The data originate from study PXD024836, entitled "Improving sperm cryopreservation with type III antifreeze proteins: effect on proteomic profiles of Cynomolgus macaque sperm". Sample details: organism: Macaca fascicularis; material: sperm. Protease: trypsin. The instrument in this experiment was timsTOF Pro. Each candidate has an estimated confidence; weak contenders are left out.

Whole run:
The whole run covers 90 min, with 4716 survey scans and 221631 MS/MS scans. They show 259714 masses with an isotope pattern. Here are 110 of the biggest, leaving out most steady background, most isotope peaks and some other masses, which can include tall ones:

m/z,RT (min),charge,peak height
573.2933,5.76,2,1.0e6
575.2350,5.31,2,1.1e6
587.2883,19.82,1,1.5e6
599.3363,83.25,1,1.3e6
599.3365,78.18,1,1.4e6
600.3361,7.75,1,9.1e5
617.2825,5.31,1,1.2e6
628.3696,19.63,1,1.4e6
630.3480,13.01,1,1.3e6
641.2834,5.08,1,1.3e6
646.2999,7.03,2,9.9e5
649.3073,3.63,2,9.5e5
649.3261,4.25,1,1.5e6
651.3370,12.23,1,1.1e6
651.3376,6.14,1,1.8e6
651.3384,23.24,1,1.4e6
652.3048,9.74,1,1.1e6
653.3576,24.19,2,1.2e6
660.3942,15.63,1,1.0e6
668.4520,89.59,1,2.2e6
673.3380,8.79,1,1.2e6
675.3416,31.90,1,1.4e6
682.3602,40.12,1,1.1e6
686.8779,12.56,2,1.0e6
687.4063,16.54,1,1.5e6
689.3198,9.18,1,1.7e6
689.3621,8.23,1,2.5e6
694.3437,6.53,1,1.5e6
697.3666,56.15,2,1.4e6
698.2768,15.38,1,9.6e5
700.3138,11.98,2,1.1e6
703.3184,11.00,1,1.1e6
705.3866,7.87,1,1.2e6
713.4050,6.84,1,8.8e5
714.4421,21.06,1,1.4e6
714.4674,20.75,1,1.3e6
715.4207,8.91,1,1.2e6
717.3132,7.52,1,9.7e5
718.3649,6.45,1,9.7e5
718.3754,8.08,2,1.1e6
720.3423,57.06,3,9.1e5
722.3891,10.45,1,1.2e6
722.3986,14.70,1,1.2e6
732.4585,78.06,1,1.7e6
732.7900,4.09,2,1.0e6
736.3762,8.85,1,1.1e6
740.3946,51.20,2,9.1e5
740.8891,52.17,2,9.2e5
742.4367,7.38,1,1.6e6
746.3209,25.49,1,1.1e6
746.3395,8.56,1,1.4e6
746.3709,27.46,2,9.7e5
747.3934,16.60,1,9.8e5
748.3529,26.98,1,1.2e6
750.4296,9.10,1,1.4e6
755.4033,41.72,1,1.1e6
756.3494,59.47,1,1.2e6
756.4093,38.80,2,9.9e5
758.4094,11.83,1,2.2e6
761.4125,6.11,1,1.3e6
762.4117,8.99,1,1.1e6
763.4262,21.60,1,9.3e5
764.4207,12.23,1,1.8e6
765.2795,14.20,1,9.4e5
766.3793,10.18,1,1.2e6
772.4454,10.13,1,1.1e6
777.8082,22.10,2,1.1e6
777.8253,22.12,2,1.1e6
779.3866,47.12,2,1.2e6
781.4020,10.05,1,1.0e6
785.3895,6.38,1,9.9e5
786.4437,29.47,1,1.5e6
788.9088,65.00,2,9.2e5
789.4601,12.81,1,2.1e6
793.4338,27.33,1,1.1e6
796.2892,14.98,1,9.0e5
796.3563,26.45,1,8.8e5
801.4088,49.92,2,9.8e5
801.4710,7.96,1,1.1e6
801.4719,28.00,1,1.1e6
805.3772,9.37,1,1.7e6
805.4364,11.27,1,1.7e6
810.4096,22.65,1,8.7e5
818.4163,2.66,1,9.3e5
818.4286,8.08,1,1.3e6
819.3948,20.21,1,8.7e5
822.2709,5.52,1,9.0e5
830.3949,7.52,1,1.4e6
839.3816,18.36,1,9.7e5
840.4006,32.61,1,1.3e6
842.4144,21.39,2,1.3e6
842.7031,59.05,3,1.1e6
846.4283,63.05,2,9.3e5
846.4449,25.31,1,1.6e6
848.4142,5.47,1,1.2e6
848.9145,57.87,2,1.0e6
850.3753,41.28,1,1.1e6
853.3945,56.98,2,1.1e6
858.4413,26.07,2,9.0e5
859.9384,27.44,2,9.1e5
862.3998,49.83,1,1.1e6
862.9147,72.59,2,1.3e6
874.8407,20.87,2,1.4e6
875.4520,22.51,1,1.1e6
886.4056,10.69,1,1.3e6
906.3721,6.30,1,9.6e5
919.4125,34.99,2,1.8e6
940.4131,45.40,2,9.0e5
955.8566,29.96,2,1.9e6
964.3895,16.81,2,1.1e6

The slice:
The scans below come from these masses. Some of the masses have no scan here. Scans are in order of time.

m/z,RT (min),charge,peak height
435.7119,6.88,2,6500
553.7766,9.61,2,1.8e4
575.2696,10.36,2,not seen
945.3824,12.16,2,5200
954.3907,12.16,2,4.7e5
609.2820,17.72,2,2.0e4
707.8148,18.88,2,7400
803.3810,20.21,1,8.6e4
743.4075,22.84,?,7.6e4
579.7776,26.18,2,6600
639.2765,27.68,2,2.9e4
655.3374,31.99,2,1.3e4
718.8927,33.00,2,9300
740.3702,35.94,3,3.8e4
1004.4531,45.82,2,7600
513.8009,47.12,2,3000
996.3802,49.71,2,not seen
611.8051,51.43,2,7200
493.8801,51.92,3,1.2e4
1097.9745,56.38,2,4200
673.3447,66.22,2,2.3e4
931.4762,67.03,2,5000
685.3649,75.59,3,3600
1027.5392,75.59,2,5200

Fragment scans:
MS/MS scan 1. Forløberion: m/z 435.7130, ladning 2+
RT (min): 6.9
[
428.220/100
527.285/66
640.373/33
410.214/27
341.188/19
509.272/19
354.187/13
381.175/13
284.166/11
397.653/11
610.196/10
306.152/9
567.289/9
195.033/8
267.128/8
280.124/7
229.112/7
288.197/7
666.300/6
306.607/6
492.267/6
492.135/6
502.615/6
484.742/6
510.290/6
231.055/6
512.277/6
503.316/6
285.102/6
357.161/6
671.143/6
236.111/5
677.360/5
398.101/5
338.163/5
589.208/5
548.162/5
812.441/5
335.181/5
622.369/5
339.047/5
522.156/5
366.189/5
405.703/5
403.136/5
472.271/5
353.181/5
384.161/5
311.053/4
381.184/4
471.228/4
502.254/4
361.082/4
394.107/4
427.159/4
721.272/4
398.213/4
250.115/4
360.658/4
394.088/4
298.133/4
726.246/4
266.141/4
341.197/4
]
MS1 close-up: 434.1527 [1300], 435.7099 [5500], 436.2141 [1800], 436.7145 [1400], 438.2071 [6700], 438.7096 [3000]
Assigned peaks: 231.055 [b2] | 284.166 [y2] | 341.197 [y3] | 381.184 [int VSGH] | 410.214 [y4-H2O] | 428.220 [y4] | 509.272 [y5-H2O] | 527.285 [y5] | 622.369 [y6-H2O] | 640.373 [y6]
Proposed peptides:
1. DDIVSGHK, probability 99%

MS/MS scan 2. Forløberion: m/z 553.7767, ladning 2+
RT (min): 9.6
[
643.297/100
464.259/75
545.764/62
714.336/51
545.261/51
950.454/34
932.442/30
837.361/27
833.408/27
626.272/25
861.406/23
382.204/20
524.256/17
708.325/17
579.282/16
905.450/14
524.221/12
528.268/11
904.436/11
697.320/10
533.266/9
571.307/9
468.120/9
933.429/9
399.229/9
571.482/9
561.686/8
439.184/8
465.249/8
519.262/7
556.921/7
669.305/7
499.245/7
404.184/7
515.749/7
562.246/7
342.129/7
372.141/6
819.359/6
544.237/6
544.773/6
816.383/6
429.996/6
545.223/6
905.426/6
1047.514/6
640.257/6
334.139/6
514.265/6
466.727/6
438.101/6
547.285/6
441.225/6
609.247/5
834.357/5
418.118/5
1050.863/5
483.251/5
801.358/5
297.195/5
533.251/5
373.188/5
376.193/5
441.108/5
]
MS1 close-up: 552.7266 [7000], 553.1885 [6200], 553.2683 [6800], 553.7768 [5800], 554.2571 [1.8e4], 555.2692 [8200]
Assigned peaks: 334.139 [int DAF] | 376.193 [y3-NH3] | 382.204 [b3-NH3] | 399.229 [b3] | 464.259 [y4] | 466.727 [b8^2] | 528.268 [b4] | 544.773 [precursor-H2O^2] | 545.261 [precursor-NH3^2] | 545.764 [precursor-NH3^2 iso1] | 579.282 [y5] | 626.272 [b5-NH3] | 643.297 [b5] | 697.320 [b6-NH3] | 708.325 [y6] | 714.336 [b6] | 819.359 [y7-H2O] | 833.408 [a7] | 837.361 [y7] | 861.406 [b7] | 932.442 [b8] | 933.429 [y8-NH3] | 950.454 [y8]
Proposed peptides:
1. RLEEDAFAR, probability 99%

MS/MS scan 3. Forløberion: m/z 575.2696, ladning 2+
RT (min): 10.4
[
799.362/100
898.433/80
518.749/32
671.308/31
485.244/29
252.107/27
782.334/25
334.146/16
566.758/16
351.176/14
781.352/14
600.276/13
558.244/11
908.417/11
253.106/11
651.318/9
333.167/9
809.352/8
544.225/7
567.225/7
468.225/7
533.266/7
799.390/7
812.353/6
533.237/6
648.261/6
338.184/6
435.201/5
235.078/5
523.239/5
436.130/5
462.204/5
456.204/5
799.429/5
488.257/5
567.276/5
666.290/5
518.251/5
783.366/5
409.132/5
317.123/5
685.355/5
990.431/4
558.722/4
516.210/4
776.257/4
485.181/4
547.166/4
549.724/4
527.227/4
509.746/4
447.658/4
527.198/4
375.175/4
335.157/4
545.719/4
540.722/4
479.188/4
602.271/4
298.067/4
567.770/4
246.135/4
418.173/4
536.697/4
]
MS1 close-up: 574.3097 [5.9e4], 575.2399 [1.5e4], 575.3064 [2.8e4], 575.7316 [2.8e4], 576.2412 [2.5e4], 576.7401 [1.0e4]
Assigned peaks: 235.078 [b2-NH3] | 252.107 [b2] | 333.167 [b3-H2O] | 334.146 [b3-NH3] | 338.184 [y2] | 351.176 [b3] | 462.204 [b4-NH3] | 468.225 [y3-NH3] | 485.244 [y3] | 509.746 [y8-NH3^2] | 518.251 [y8^2] | 533.237 [b5-NH3] | 566.758 [precursor-NH3^2] | 600.276 [y4] | 648.261 [b6-NH3] | 671.308 [y5] | 781.352 [y6-H2O] | 782.334 [y6-NH3] | 799.362 [y6] | 812.353 [b7] | 898.433 [y7]
Proposed peptides:
1. NHVQADFYR, probability 99%

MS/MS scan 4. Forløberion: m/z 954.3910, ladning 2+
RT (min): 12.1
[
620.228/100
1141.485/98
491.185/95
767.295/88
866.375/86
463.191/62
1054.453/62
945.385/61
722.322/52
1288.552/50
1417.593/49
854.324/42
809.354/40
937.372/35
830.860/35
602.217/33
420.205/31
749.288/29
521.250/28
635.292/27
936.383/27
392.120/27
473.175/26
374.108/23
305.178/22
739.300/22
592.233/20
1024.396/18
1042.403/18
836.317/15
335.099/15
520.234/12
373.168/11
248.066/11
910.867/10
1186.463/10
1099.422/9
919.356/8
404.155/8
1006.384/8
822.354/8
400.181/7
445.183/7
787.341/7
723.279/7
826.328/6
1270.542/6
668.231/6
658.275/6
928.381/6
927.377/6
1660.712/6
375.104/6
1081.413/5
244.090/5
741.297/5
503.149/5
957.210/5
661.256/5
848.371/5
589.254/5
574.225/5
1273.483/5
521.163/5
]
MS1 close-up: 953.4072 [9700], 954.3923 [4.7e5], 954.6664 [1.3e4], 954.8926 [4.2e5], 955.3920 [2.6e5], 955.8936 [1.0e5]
Assigned peaks: 248.066 [b2] | 305.178 [y3] | 335.099 [b3] | 373.168 [int SGVE] | 374.108 [b4-H2O] | 392.120 [b4] | 404.155 [int C[Carbamidomethyl]SGV] | 420.205 [y4] | 463.191 [a5] | 473.175 [b5-H2O] | 491.185 [b5] | 521.250 [y5] | 592.233 [a6] | 602.217 [b6-H2O] | 620.228 [b6] | 635.292 [y6] | 722.322 [y7] | 739.300 [a7] | 749.288 [b7-H2O] | 767.295 [b7] | 787.341 [y16^2] | 809.354 [y8] | 826.328 [a8] | 830.860 [y17^2] | 836.317 [b8-H2O] | 848.371 [y9-H2O] | 854.324 [b8] | 866.375 [y9] | 910.867 [y18^2] | 936.383 [y10-NH3] | 945.385 [precursor-H2O^2] | 1024.396 [b10-H2O] | 1042.403 [b10] | 1054.453 [y11] | 1081.413 [b11-H2O] | 1099.422 [b11] | 1141.485 [y12] | 1186.463 [b12] | 1270.542 [y13-H2O] | 1273.483 [b13] | 1288.552 [y13] | 1417.593 [y14] | 1660.712 [y17]
Proposed peptides:
1. SC[Carbamidomethyl]SGVEFSTSGSSNTDTGK, probability 99%

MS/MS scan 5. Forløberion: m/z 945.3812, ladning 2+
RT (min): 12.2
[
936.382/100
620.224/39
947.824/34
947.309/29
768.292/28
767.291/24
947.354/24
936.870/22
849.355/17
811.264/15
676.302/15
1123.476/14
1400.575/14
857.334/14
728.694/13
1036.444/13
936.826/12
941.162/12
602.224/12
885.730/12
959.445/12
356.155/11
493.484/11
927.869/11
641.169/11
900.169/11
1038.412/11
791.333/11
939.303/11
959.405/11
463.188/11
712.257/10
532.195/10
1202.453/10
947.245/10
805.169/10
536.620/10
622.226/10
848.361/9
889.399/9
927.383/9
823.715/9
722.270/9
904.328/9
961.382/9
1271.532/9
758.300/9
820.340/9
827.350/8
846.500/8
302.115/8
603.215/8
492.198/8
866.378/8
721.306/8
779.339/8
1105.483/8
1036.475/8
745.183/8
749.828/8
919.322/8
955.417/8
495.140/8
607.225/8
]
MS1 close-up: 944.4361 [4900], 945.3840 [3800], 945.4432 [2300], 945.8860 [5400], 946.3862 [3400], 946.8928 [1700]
Assigned peaks: no ion series assigned
Proposed peptides: not identified

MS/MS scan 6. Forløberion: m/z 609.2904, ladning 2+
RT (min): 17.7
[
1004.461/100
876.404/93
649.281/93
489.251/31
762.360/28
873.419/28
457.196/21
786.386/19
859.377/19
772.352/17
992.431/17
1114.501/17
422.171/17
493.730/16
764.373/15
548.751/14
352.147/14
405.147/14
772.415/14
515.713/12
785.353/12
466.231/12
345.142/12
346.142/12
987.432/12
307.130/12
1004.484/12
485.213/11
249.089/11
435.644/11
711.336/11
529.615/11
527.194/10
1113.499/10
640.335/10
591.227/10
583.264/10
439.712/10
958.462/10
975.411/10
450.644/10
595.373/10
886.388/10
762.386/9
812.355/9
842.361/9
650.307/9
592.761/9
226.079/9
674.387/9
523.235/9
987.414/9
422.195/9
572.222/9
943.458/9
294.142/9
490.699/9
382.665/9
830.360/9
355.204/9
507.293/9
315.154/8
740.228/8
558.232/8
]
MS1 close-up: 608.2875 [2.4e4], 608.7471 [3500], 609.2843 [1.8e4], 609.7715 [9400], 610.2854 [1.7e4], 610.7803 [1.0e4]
Assigned peaks: 489.251 [y3] | 649.281 [y4] | 762.360 [y5] | 859.377 [y6-NH3] | 876.404 [y6] | 987.432 [y7-NH3] | 1004.461 [y7]
Proposed peptides:
1. NVQNIC[Carbamidomethyl]WQR, probability 99%

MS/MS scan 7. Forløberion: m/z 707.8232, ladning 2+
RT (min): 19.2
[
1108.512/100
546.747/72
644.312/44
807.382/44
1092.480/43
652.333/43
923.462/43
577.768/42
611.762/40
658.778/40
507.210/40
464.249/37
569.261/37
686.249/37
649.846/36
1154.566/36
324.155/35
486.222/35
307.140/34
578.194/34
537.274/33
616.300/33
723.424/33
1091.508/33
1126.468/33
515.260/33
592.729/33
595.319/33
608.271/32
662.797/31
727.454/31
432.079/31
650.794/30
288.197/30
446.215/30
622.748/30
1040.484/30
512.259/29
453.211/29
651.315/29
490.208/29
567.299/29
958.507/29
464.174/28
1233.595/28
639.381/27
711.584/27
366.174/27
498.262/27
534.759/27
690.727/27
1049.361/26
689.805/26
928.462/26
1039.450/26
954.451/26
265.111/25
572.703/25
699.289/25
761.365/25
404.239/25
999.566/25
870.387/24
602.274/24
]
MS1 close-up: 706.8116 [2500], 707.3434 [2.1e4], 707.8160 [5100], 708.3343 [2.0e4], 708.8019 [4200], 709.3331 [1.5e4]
Assigned peaks: no ion series assigned
Proposed peptides: no reliable match

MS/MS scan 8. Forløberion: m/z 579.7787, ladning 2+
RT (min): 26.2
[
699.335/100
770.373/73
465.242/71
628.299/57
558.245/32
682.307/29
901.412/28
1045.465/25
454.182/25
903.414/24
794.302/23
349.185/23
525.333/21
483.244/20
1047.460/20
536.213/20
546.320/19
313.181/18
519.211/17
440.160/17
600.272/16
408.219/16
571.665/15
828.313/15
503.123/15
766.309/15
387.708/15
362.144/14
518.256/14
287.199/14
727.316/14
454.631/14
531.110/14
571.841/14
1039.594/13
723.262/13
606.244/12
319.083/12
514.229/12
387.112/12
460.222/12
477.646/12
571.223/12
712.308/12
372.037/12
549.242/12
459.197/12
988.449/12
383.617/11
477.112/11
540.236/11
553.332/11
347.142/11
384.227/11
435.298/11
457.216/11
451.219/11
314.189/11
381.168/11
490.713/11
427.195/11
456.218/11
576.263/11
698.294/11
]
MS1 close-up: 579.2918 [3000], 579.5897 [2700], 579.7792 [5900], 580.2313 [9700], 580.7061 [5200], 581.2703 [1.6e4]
Assigned peaks: 408.219 [y3] | 451.219 [y8^2] | 460.222 [b5] | 465.242 [y4] | 514.229 [y10-H2O^2] | 628.299 [y5] | 682.307 [y6-NH3] | 699.335 [y6] | 770.373 [y7] | 901.412 [y8] | 988.449 [y9] | 1045.465 [y10]
Proposed peptides:
1. LGSMAAYGFNK, probability 99%

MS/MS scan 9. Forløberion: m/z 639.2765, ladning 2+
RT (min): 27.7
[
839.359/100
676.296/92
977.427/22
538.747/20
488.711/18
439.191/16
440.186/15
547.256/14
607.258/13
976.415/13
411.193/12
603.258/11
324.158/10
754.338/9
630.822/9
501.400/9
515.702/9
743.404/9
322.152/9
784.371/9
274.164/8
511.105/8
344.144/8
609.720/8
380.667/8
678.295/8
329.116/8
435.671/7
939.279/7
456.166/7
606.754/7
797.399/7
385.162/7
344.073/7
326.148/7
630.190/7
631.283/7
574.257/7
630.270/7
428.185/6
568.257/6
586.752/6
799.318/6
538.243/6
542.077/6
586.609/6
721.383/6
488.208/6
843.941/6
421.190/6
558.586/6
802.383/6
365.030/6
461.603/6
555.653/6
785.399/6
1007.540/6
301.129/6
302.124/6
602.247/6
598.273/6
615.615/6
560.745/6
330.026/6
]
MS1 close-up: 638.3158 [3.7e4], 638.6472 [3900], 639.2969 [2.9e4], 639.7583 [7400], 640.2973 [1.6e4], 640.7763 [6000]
Assigned peaks: 411.193 [a4] | 439.191 [b4] | 488.711 [y7^2] | 538.243 [y8^2] | 574.257 [a5] | 586.752 [y9-H2O^2] | 602.247 [b5] | 630.270 [precursor-H2O^2] | 676.296 [y5] | 839.359 [y6] | 976.415 [y7]
Proposed peptides:
1. SDVHYWEEGR, probability 70%

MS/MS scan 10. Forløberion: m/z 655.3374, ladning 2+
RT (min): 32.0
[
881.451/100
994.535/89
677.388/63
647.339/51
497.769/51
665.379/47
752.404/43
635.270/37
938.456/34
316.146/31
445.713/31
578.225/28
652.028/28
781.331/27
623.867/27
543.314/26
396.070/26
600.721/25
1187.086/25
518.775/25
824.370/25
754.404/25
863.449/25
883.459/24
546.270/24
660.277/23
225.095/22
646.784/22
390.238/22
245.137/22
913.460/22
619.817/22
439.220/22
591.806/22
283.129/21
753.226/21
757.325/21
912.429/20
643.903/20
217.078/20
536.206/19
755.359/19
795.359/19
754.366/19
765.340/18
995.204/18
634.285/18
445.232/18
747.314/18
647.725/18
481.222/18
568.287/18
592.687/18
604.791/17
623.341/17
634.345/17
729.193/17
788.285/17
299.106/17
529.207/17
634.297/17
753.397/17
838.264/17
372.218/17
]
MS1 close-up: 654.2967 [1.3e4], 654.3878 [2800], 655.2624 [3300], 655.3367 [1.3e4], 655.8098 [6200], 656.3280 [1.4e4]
Assigned peaks: 217.078 [b2] | 316.146 [b3] | 372.218 [y3] | 497.769 [y8^2] | 665.379 [y5] | 752.404 [y6] | 863.449 [y7-H2O] | 881.451 [y7] | 938.456 [b8] | 994.535 [y8]
Proposed peptides:
1. SEVIESHRPQK, probability 99%

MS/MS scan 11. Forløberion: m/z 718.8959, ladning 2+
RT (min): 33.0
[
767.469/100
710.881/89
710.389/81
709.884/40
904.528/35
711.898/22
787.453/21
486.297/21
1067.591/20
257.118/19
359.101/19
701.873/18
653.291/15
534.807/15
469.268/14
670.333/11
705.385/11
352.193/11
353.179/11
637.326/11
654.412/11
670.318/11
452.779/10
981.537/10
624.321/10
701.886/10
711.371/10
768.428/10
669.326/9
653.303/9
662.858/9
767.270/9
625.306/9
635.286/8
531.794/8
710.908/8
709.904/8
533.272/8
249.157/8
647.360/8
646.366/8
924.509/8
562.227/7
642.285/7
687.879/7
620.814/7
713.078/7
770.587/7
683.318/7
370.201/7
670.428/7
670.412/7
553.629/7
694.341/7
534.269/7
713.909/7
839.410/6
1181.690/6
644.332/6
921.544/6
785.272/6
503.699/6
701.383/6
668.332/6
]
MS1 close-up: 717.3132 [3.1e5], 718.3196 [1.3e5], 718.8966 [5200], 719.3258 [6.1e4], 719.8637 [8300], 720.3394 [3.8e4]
Assigned peaks: 352.193 [b3-H2O] | 353.179 [b3-NH3] | 452.779 [y8^2] | 469.268 [y4-NH3] | 486.297 [y4] | 533.272 [b4] | 646.366 [y11-NH3^2] | 653.303 [b5-NH3] | 670.333 [b5] | 670.428 [y6] | 709.904 [precursor-H2O^2] | 710.389 [precursor-NH3^2] | 767.469 [y7] | 904.528 [y8] | 1067.591 [y9]
Proposed peptides:
1. QQLYHPALPTLR, probability 90%

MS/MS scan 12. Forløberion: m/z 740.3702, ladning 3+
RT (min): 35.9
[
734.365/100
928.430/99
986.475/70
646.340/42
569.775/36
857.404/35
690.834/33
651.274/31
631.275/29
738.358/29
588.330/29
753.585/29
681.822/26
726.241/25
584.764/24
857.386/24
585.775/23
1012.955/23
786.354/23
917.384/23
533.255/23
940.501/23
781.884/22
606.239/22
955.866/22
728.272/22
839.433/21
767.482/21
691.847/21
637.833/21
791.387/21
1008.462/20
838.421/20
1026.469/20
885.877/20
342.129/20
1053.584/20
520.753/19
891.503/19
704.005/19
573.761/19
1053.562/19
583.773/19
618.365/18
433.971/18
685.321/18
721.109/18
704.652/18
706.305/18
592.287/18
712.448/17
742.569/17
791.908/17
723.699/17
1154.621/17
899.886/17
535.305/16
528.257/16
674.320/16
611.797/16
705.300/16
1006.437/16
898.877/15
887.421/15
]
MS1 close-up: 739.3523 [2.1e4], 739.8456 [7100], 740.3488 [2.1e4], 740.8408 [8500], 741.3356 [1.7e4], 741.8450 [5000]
Assigned peaks: 533.255 [b9^2] | 583.773 [b10^2] | 637.833 [y11-NH3^2] | 646.340 [y11^2] | 681.822 [b12-H2O^2] | 690.834 [b12^2] | 734.365 [precursor-H2O^3] | 738.358 [b13-H2O^2] | 781.884 [b14-H2O^2] | 786.354 [b6] | 838.421 [b15-H2O^2] | 839.433 [y7] | 857.404 [b7] | 928.430 [b8] | 940.501 [y8] | 986.475 [b17^2] | 1053.584 [y9] | 1154.621 [y10]
Proposed peptides:
1. LREEEEAAHTLTISIYDTK, probability 90%

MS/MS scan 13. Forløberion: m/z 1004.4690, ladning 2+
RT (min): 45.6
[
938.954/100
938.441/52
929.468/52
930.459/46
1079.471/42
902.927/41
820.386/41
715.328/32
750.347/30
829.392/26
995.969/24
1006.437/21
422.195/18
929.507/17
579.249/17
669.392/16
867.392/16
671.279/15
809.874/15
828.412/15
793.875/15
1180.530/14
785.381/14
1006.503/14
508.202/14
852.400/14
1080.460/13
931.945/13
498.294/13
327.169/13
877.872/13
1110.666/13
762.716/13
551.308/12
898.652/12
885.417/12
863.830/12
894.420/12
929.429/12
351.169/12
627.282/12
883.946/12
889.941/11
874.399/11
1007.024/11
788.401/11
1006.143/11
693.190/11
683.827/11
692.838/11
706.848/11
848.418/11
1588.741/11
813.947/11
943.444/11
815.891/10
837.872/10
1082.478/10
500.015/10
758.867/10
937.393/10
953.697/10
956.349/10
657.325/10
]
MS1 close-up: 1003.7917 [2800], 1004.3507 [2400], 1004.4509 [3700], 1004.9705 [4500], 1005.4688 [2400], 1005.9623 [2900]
Assigned peaks: 422.195 [y4] | 683.827 [b13-H2O^2] | 692.838 [b13^2] | 793.875 [b15^2] | 820.386 [b16-H2O^2] | 828.412 [b7] | 829.392 [b16^2] | 894.420 [b17-NH3^2] | 902.927 [b17^2] | 929.429 [b18-H2O^2] | 929.468 [b8] | 938.441 [b18^2] | 995.969 [precursor-NH3^2] | 1079.471 [y11] | 1180.530 [y12]
Proposed peptides:
1. TLKPDIC[Carbamidomethyl]TPPSSSMAAFAN, probability 90%

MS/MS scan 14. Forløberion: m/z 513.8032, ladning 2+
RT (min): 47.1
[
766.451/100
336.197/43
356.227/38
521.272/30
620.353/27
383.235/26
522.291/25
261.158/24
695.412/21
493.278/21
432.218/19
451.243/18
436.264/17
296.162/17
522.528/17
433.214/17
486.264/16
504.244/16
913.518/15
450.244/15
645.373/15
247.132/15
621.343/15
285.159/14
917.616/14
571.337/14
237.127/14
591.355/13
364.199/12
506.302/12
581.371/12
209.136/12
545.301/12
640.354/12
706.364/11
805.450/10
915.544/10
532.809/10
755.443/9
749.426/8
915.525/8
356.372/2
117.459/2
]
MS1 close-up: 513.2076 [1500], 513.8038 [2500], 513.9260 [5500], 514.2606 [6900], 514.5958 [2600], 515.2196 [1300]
Assigned peaks: 261.158 [b2] | 336.197 [int VVH] | 383.235 [y3] | 432.218 [int FANV] | 450.244 [int NVVH] | 545.301 [b5] | 581.371 [y5] | 695.412 [y6] | 749.426 [y7-NH3] | 766.451 [y7] | 913.518 [y8]
Proposed peptides:
1. LFANVVHVK, probability 99%

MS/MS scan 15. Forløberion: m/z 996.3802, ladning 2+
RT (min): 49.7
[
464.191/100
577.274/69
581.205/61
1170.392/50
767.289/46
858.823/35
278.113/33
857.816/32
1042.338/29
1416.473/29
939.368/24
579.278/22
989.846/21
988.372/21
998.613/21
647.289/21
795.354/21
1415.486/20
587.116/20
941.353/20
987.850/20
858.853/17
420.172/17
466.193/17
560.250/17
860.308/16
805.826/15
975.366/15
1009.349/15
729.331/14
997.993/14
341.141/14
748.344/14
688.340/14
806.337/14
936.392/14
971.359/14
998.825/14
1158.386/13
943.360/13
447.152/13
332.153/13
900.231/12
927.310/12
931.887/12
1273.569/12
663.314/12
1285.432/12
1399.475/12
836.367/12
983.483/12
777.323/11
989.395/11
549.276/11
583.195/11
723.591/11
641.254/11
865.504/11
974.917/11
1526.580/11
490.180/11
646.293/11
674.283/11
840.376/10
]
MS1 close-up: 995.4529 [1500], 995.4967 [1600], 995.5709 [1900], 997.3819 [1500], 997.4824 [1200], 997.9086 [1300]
Assigned peaks: 278.113 [b2] | 464.191 [b3] | 549.276 [a4] | 560.250 [b4-NH3] | 577.274 [b4] | 581.205 [y4] | 674.283 [b5-NH3] | 767.289 [y5] | 857.816 [y12^2] | 927.310 [y6] | 939.368 [y13^2] | 987.850 [precursor-NH3^2] | 1042.338 [y7] | 1170.392 [y8] | 1415.486 [y10]
Proposed peptides:
1. NYWINMQDC[Carbamidomethyl]WNC[Carbamidomethyl]C[Carbamidomethyl]K, probability 99%

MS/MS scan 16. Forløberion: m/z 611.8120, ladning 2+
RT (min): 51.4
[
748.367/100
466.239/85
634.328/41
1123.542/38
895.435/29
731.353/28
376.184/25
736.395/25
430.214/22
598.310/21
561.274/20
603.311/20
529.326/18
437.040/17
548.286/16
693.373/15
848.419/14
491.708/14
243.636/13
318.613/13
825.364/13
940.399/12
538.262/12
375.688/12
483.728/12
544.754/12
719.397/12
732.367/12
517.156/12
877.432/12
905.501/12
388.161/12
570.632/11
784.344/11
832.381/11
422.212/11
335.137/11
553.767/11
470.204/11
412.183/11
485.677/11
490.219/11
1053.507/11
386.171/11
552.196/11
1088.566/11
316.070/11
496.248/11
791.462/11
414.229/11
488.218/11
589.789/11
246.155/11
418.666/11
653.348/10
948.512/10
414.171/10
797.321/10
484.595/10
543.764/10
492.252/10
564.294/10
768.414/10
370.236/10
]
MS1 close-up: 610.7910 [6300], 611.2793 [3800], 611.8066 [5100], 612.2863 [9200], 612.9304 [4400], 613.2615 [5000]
Assigned peaks: no ion series assigned
Proposed peptides: no peptide assigned

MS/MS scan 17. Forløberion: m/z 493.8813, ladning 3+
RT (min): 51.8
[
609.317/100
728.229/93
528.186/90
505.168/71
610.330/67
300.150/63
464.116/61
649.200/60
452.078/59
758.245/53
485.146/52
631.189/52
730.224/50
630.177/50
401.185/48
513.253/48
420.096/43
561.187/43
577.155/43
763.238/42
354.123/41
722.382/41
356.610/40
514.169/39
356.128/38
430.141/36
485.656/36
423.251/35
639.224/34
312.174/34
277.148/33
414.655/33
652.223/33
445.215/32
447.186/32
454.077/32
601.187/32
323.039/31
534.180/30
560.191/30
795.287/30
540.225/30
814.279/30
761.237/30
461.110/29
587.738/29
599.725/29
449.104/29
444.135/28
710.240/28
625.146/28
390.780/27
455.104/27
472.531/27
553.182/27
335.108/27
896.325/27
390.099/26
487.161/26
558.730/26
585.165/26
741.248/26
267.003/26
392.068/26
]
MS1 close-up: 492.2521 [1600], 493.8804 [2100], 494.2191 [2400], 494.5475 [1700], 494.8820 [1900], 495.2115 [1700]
Assigned peaks: no ion series assigned
Proposed peptides: no confident match

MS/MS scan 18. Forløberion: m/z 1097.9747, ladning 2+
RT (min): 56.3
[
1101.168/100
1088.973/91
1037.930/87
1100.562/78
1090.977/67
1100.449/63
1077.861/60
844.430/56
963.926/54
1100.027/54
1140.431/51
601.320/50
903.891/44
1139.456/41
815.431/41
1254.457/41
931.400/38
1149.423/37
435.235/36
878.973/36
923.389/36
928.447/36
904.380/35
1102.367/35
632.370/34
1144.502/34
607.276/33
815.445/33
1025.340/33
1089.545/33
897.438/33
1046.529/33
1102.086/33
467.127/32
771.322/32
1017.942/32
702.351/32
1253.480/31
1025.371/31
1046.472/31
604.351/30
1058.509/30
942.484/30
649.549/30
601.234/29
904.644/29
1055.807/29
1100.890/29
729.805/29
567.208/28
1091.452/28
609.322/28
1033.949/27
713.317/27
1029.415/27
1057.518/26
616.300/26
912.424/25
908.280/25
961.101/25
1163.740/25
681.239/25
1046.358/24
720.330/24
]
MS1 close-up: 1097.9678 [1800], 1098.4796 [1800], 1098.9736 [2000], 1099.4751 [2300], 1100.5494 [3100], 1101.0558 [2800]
Assigned peaks: 616.300 [b6] | 681.239 [y5] | 713.317 [b7-NH3] | 931.400 [y16^2] | 942.484 [b9] | 963.926 [b17^2] | 1025.371 [y8] | 1057.518 [b10] | 1088.973 [precursor-H2O^2] | 1253.480 [y10]
Proposed peptides:
1. YGLGPQNIVDLTNEDHC[Carbamidomethyl]YS, probability 65%

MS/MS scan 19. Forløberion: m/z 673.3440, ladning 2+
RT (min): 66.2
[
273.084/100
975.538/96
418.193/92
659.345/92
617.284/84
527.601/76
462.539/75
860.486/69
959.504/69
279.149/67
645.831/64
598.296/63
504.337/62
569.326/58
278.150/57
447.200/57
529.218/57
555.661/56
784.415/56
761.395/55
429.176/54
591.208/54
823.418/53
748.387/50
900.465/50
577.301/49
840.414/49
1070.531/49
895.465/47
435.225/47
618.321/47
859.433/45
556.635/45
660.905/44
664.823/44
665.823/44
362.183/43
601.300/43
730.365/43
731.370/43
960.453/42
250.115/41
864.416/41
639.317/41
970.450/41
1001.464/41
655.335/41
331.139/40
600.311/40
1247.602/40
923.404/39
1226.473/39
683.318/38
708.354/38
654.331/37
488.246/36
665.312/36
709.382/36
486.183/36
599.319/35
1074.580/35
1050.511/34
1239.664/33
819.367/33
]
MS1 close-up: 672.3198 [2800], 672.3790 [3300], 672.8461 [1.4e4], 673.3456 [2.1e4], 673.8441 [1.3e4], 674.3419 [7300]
Assigned peaks: no ion series assigned
Proposed peptides: unidentified

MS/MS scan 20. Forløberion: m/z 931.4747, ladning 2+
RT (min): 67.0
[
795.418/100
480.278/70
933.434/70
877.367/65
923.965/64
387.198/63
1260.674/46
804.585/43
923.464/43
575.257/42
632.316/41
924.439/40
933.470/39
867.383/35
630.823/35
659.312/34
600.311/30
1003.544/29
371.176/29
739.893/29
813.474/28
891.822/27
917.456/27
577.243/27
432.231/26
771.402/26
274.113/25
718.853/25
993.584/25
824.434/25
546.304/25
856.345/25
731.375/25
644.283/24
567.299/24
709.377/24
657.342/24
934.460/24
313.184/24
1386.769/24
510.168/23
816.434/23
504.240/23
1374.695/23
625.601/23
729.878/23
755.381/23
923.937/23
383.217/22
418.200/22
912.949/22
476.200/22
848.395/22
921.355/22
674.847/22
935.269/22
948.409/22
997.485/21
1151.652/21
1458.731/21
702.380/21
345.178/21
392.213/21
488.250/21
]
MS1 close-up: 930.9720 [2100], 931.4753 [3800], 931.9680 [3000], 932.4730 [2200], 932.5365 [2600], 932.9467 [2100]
Assigned peaks: 274.113 [b2] | 387.198 [b3] | 480.278 [y4] | 488.250 [b4] | 659.312 [b6] | 729.878 [y14-NH3^2] | 924.439 [b9-H2O] | 1260.674 [y12] | 1374.695 [y13] | 1458.731 [y14-NH3]
Proposed peptides:
1. SWITNGPDADVLIVYAK, probability 90%

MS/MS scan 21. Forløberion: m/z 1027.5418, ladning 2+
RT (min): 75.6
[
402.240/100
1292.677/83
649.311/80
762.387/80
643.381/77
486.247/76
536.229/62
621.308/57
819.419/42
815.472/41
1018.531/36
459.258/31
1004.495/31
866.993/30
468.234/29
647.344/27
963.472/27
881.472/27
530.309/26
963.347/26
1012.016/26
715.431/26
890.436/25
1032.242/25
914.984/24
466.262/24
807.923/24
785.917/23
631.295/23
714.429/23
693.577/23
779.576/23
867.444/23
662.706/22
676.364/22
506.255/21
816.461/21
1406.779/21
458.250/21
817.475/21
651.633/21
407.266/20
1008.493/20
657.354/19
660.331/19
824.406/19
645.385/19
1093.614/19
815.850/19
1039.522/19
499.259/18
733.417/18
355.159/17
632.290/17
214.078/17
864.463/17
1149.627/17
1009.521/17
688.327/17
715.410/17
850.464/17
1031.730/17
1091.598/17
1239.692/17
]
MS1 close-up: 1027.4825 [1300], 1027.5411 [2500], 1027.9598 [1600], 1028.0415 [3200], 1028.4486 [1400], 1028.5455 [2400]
Assigned peaks: 355.159 [b4-H2O] | 402.240 [y3] | 468.234 [b5-H2O] | 486.247 [b5] | 530.309 [y4] | 631.295 [b6-H2O] | 643.381 [y5] | 649.311 [b6] | 714.429 [y6] | 762.387 [b7] | 815.472 [y7] | 819.419 [b8] | 963.472 [b10] | 1018.531 [precursor-H2O^2] | 1091.598 [y9] | 1292.677 [y12]
Proposed peptides:
1. IDSGLYLGSGYLTAIQNLR, probability 99%

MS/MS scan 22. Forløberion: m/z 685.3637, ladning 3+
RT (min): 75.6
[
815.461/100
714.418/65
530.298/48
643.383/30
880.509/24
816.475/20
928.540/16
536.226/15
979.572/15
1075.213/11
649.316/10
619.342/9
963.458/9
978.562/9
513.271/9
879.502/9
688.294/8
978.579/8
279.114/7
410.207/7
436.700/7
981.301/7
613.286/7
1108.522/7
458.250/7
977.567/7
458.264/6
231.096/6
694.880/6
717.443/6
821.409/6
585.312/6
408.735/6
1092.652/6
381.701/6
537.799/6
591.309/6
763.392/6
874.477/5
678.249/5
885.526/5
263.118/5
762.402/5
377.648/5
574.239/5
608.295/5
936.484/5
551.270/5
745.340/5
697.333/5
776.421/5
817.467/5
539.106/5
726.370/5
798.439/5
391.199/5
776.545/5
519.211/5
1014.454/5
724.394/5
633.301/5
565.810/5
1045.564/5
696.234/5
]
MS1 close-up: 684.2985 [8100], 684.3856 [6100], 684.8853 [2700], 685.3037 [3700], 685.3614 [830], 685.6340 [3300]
The same neutral mass as scan 21, in a different charge state and at about the same time. Recurring here: scan 21's b6, b7, b10, y4, y5, y6 and y7.
Assigned peaks: 513.271 [y4-NH3] | 530.298 [y4] | 537.799 [y9-NH3^2] | 565.810 [y10-H2O^2] | 643.383 [y5] | 649.316 [b6] | 694.880 [y13-NH3^2] | 714.418 [y6] | 762.402 [b7] | 776.421 [y14-NH3^2] | 798.439 [y7-NH3] | 815.461 [y7] | 928.540 [y8] | 963.458 [b10] | 1108.522 [b11-H2O]
Proposed peptides:
1. IDSGLYLGSGYLTAIQNLR, probability 90%

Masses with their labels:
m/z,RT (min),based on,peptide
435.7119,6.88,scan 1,DDIVSGHK
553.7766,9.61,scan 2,RLEEDAFAR
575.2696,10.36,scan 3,NHVQADFYR
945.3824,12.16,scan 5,unassigned
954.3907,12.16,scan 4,SC[Carbamidomethyl]SGVEFSTSGSSNTDTGK
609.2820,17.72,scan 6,NVQNIC[Carbamidomethyl]WQR
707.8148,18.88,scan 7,unassigned
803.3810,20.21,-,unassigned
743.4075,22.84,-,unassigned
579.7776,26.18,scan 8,LGSMAAYGFNK
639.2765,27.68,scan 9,SDVHYWEEGR (uncertain)
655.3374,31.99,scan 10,SEVIESHRPQK
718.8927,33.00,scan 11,QQLYHPALPTLR
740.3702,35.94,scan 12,LREEEEAAHTLTISIYDTK
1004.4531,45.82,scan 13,TLKPDIC[Carbamidomethyl]TPPSSSMAAFAN
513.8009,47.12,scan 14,LFANVVHVK
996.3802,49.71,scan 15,NYWINMQDC[Carbamidomethyl]WNC[Carbamidomethyl]C[Carbamidomethyl]K
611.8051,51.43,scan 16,unassigned
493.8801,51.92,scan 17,unassigned
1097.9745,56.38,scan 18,YGLGPQNIVDLTNEDHC[Carbamidomethyl]YS (uncertain)
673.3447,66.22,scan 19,unassigned
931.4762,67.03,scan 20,SWITNGPDADVLIVYAK
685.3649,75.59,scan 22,IDSGLYLGSGYLTAIQNLR
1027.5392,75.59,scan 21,IDSGLYLGSGYLTAIQNLR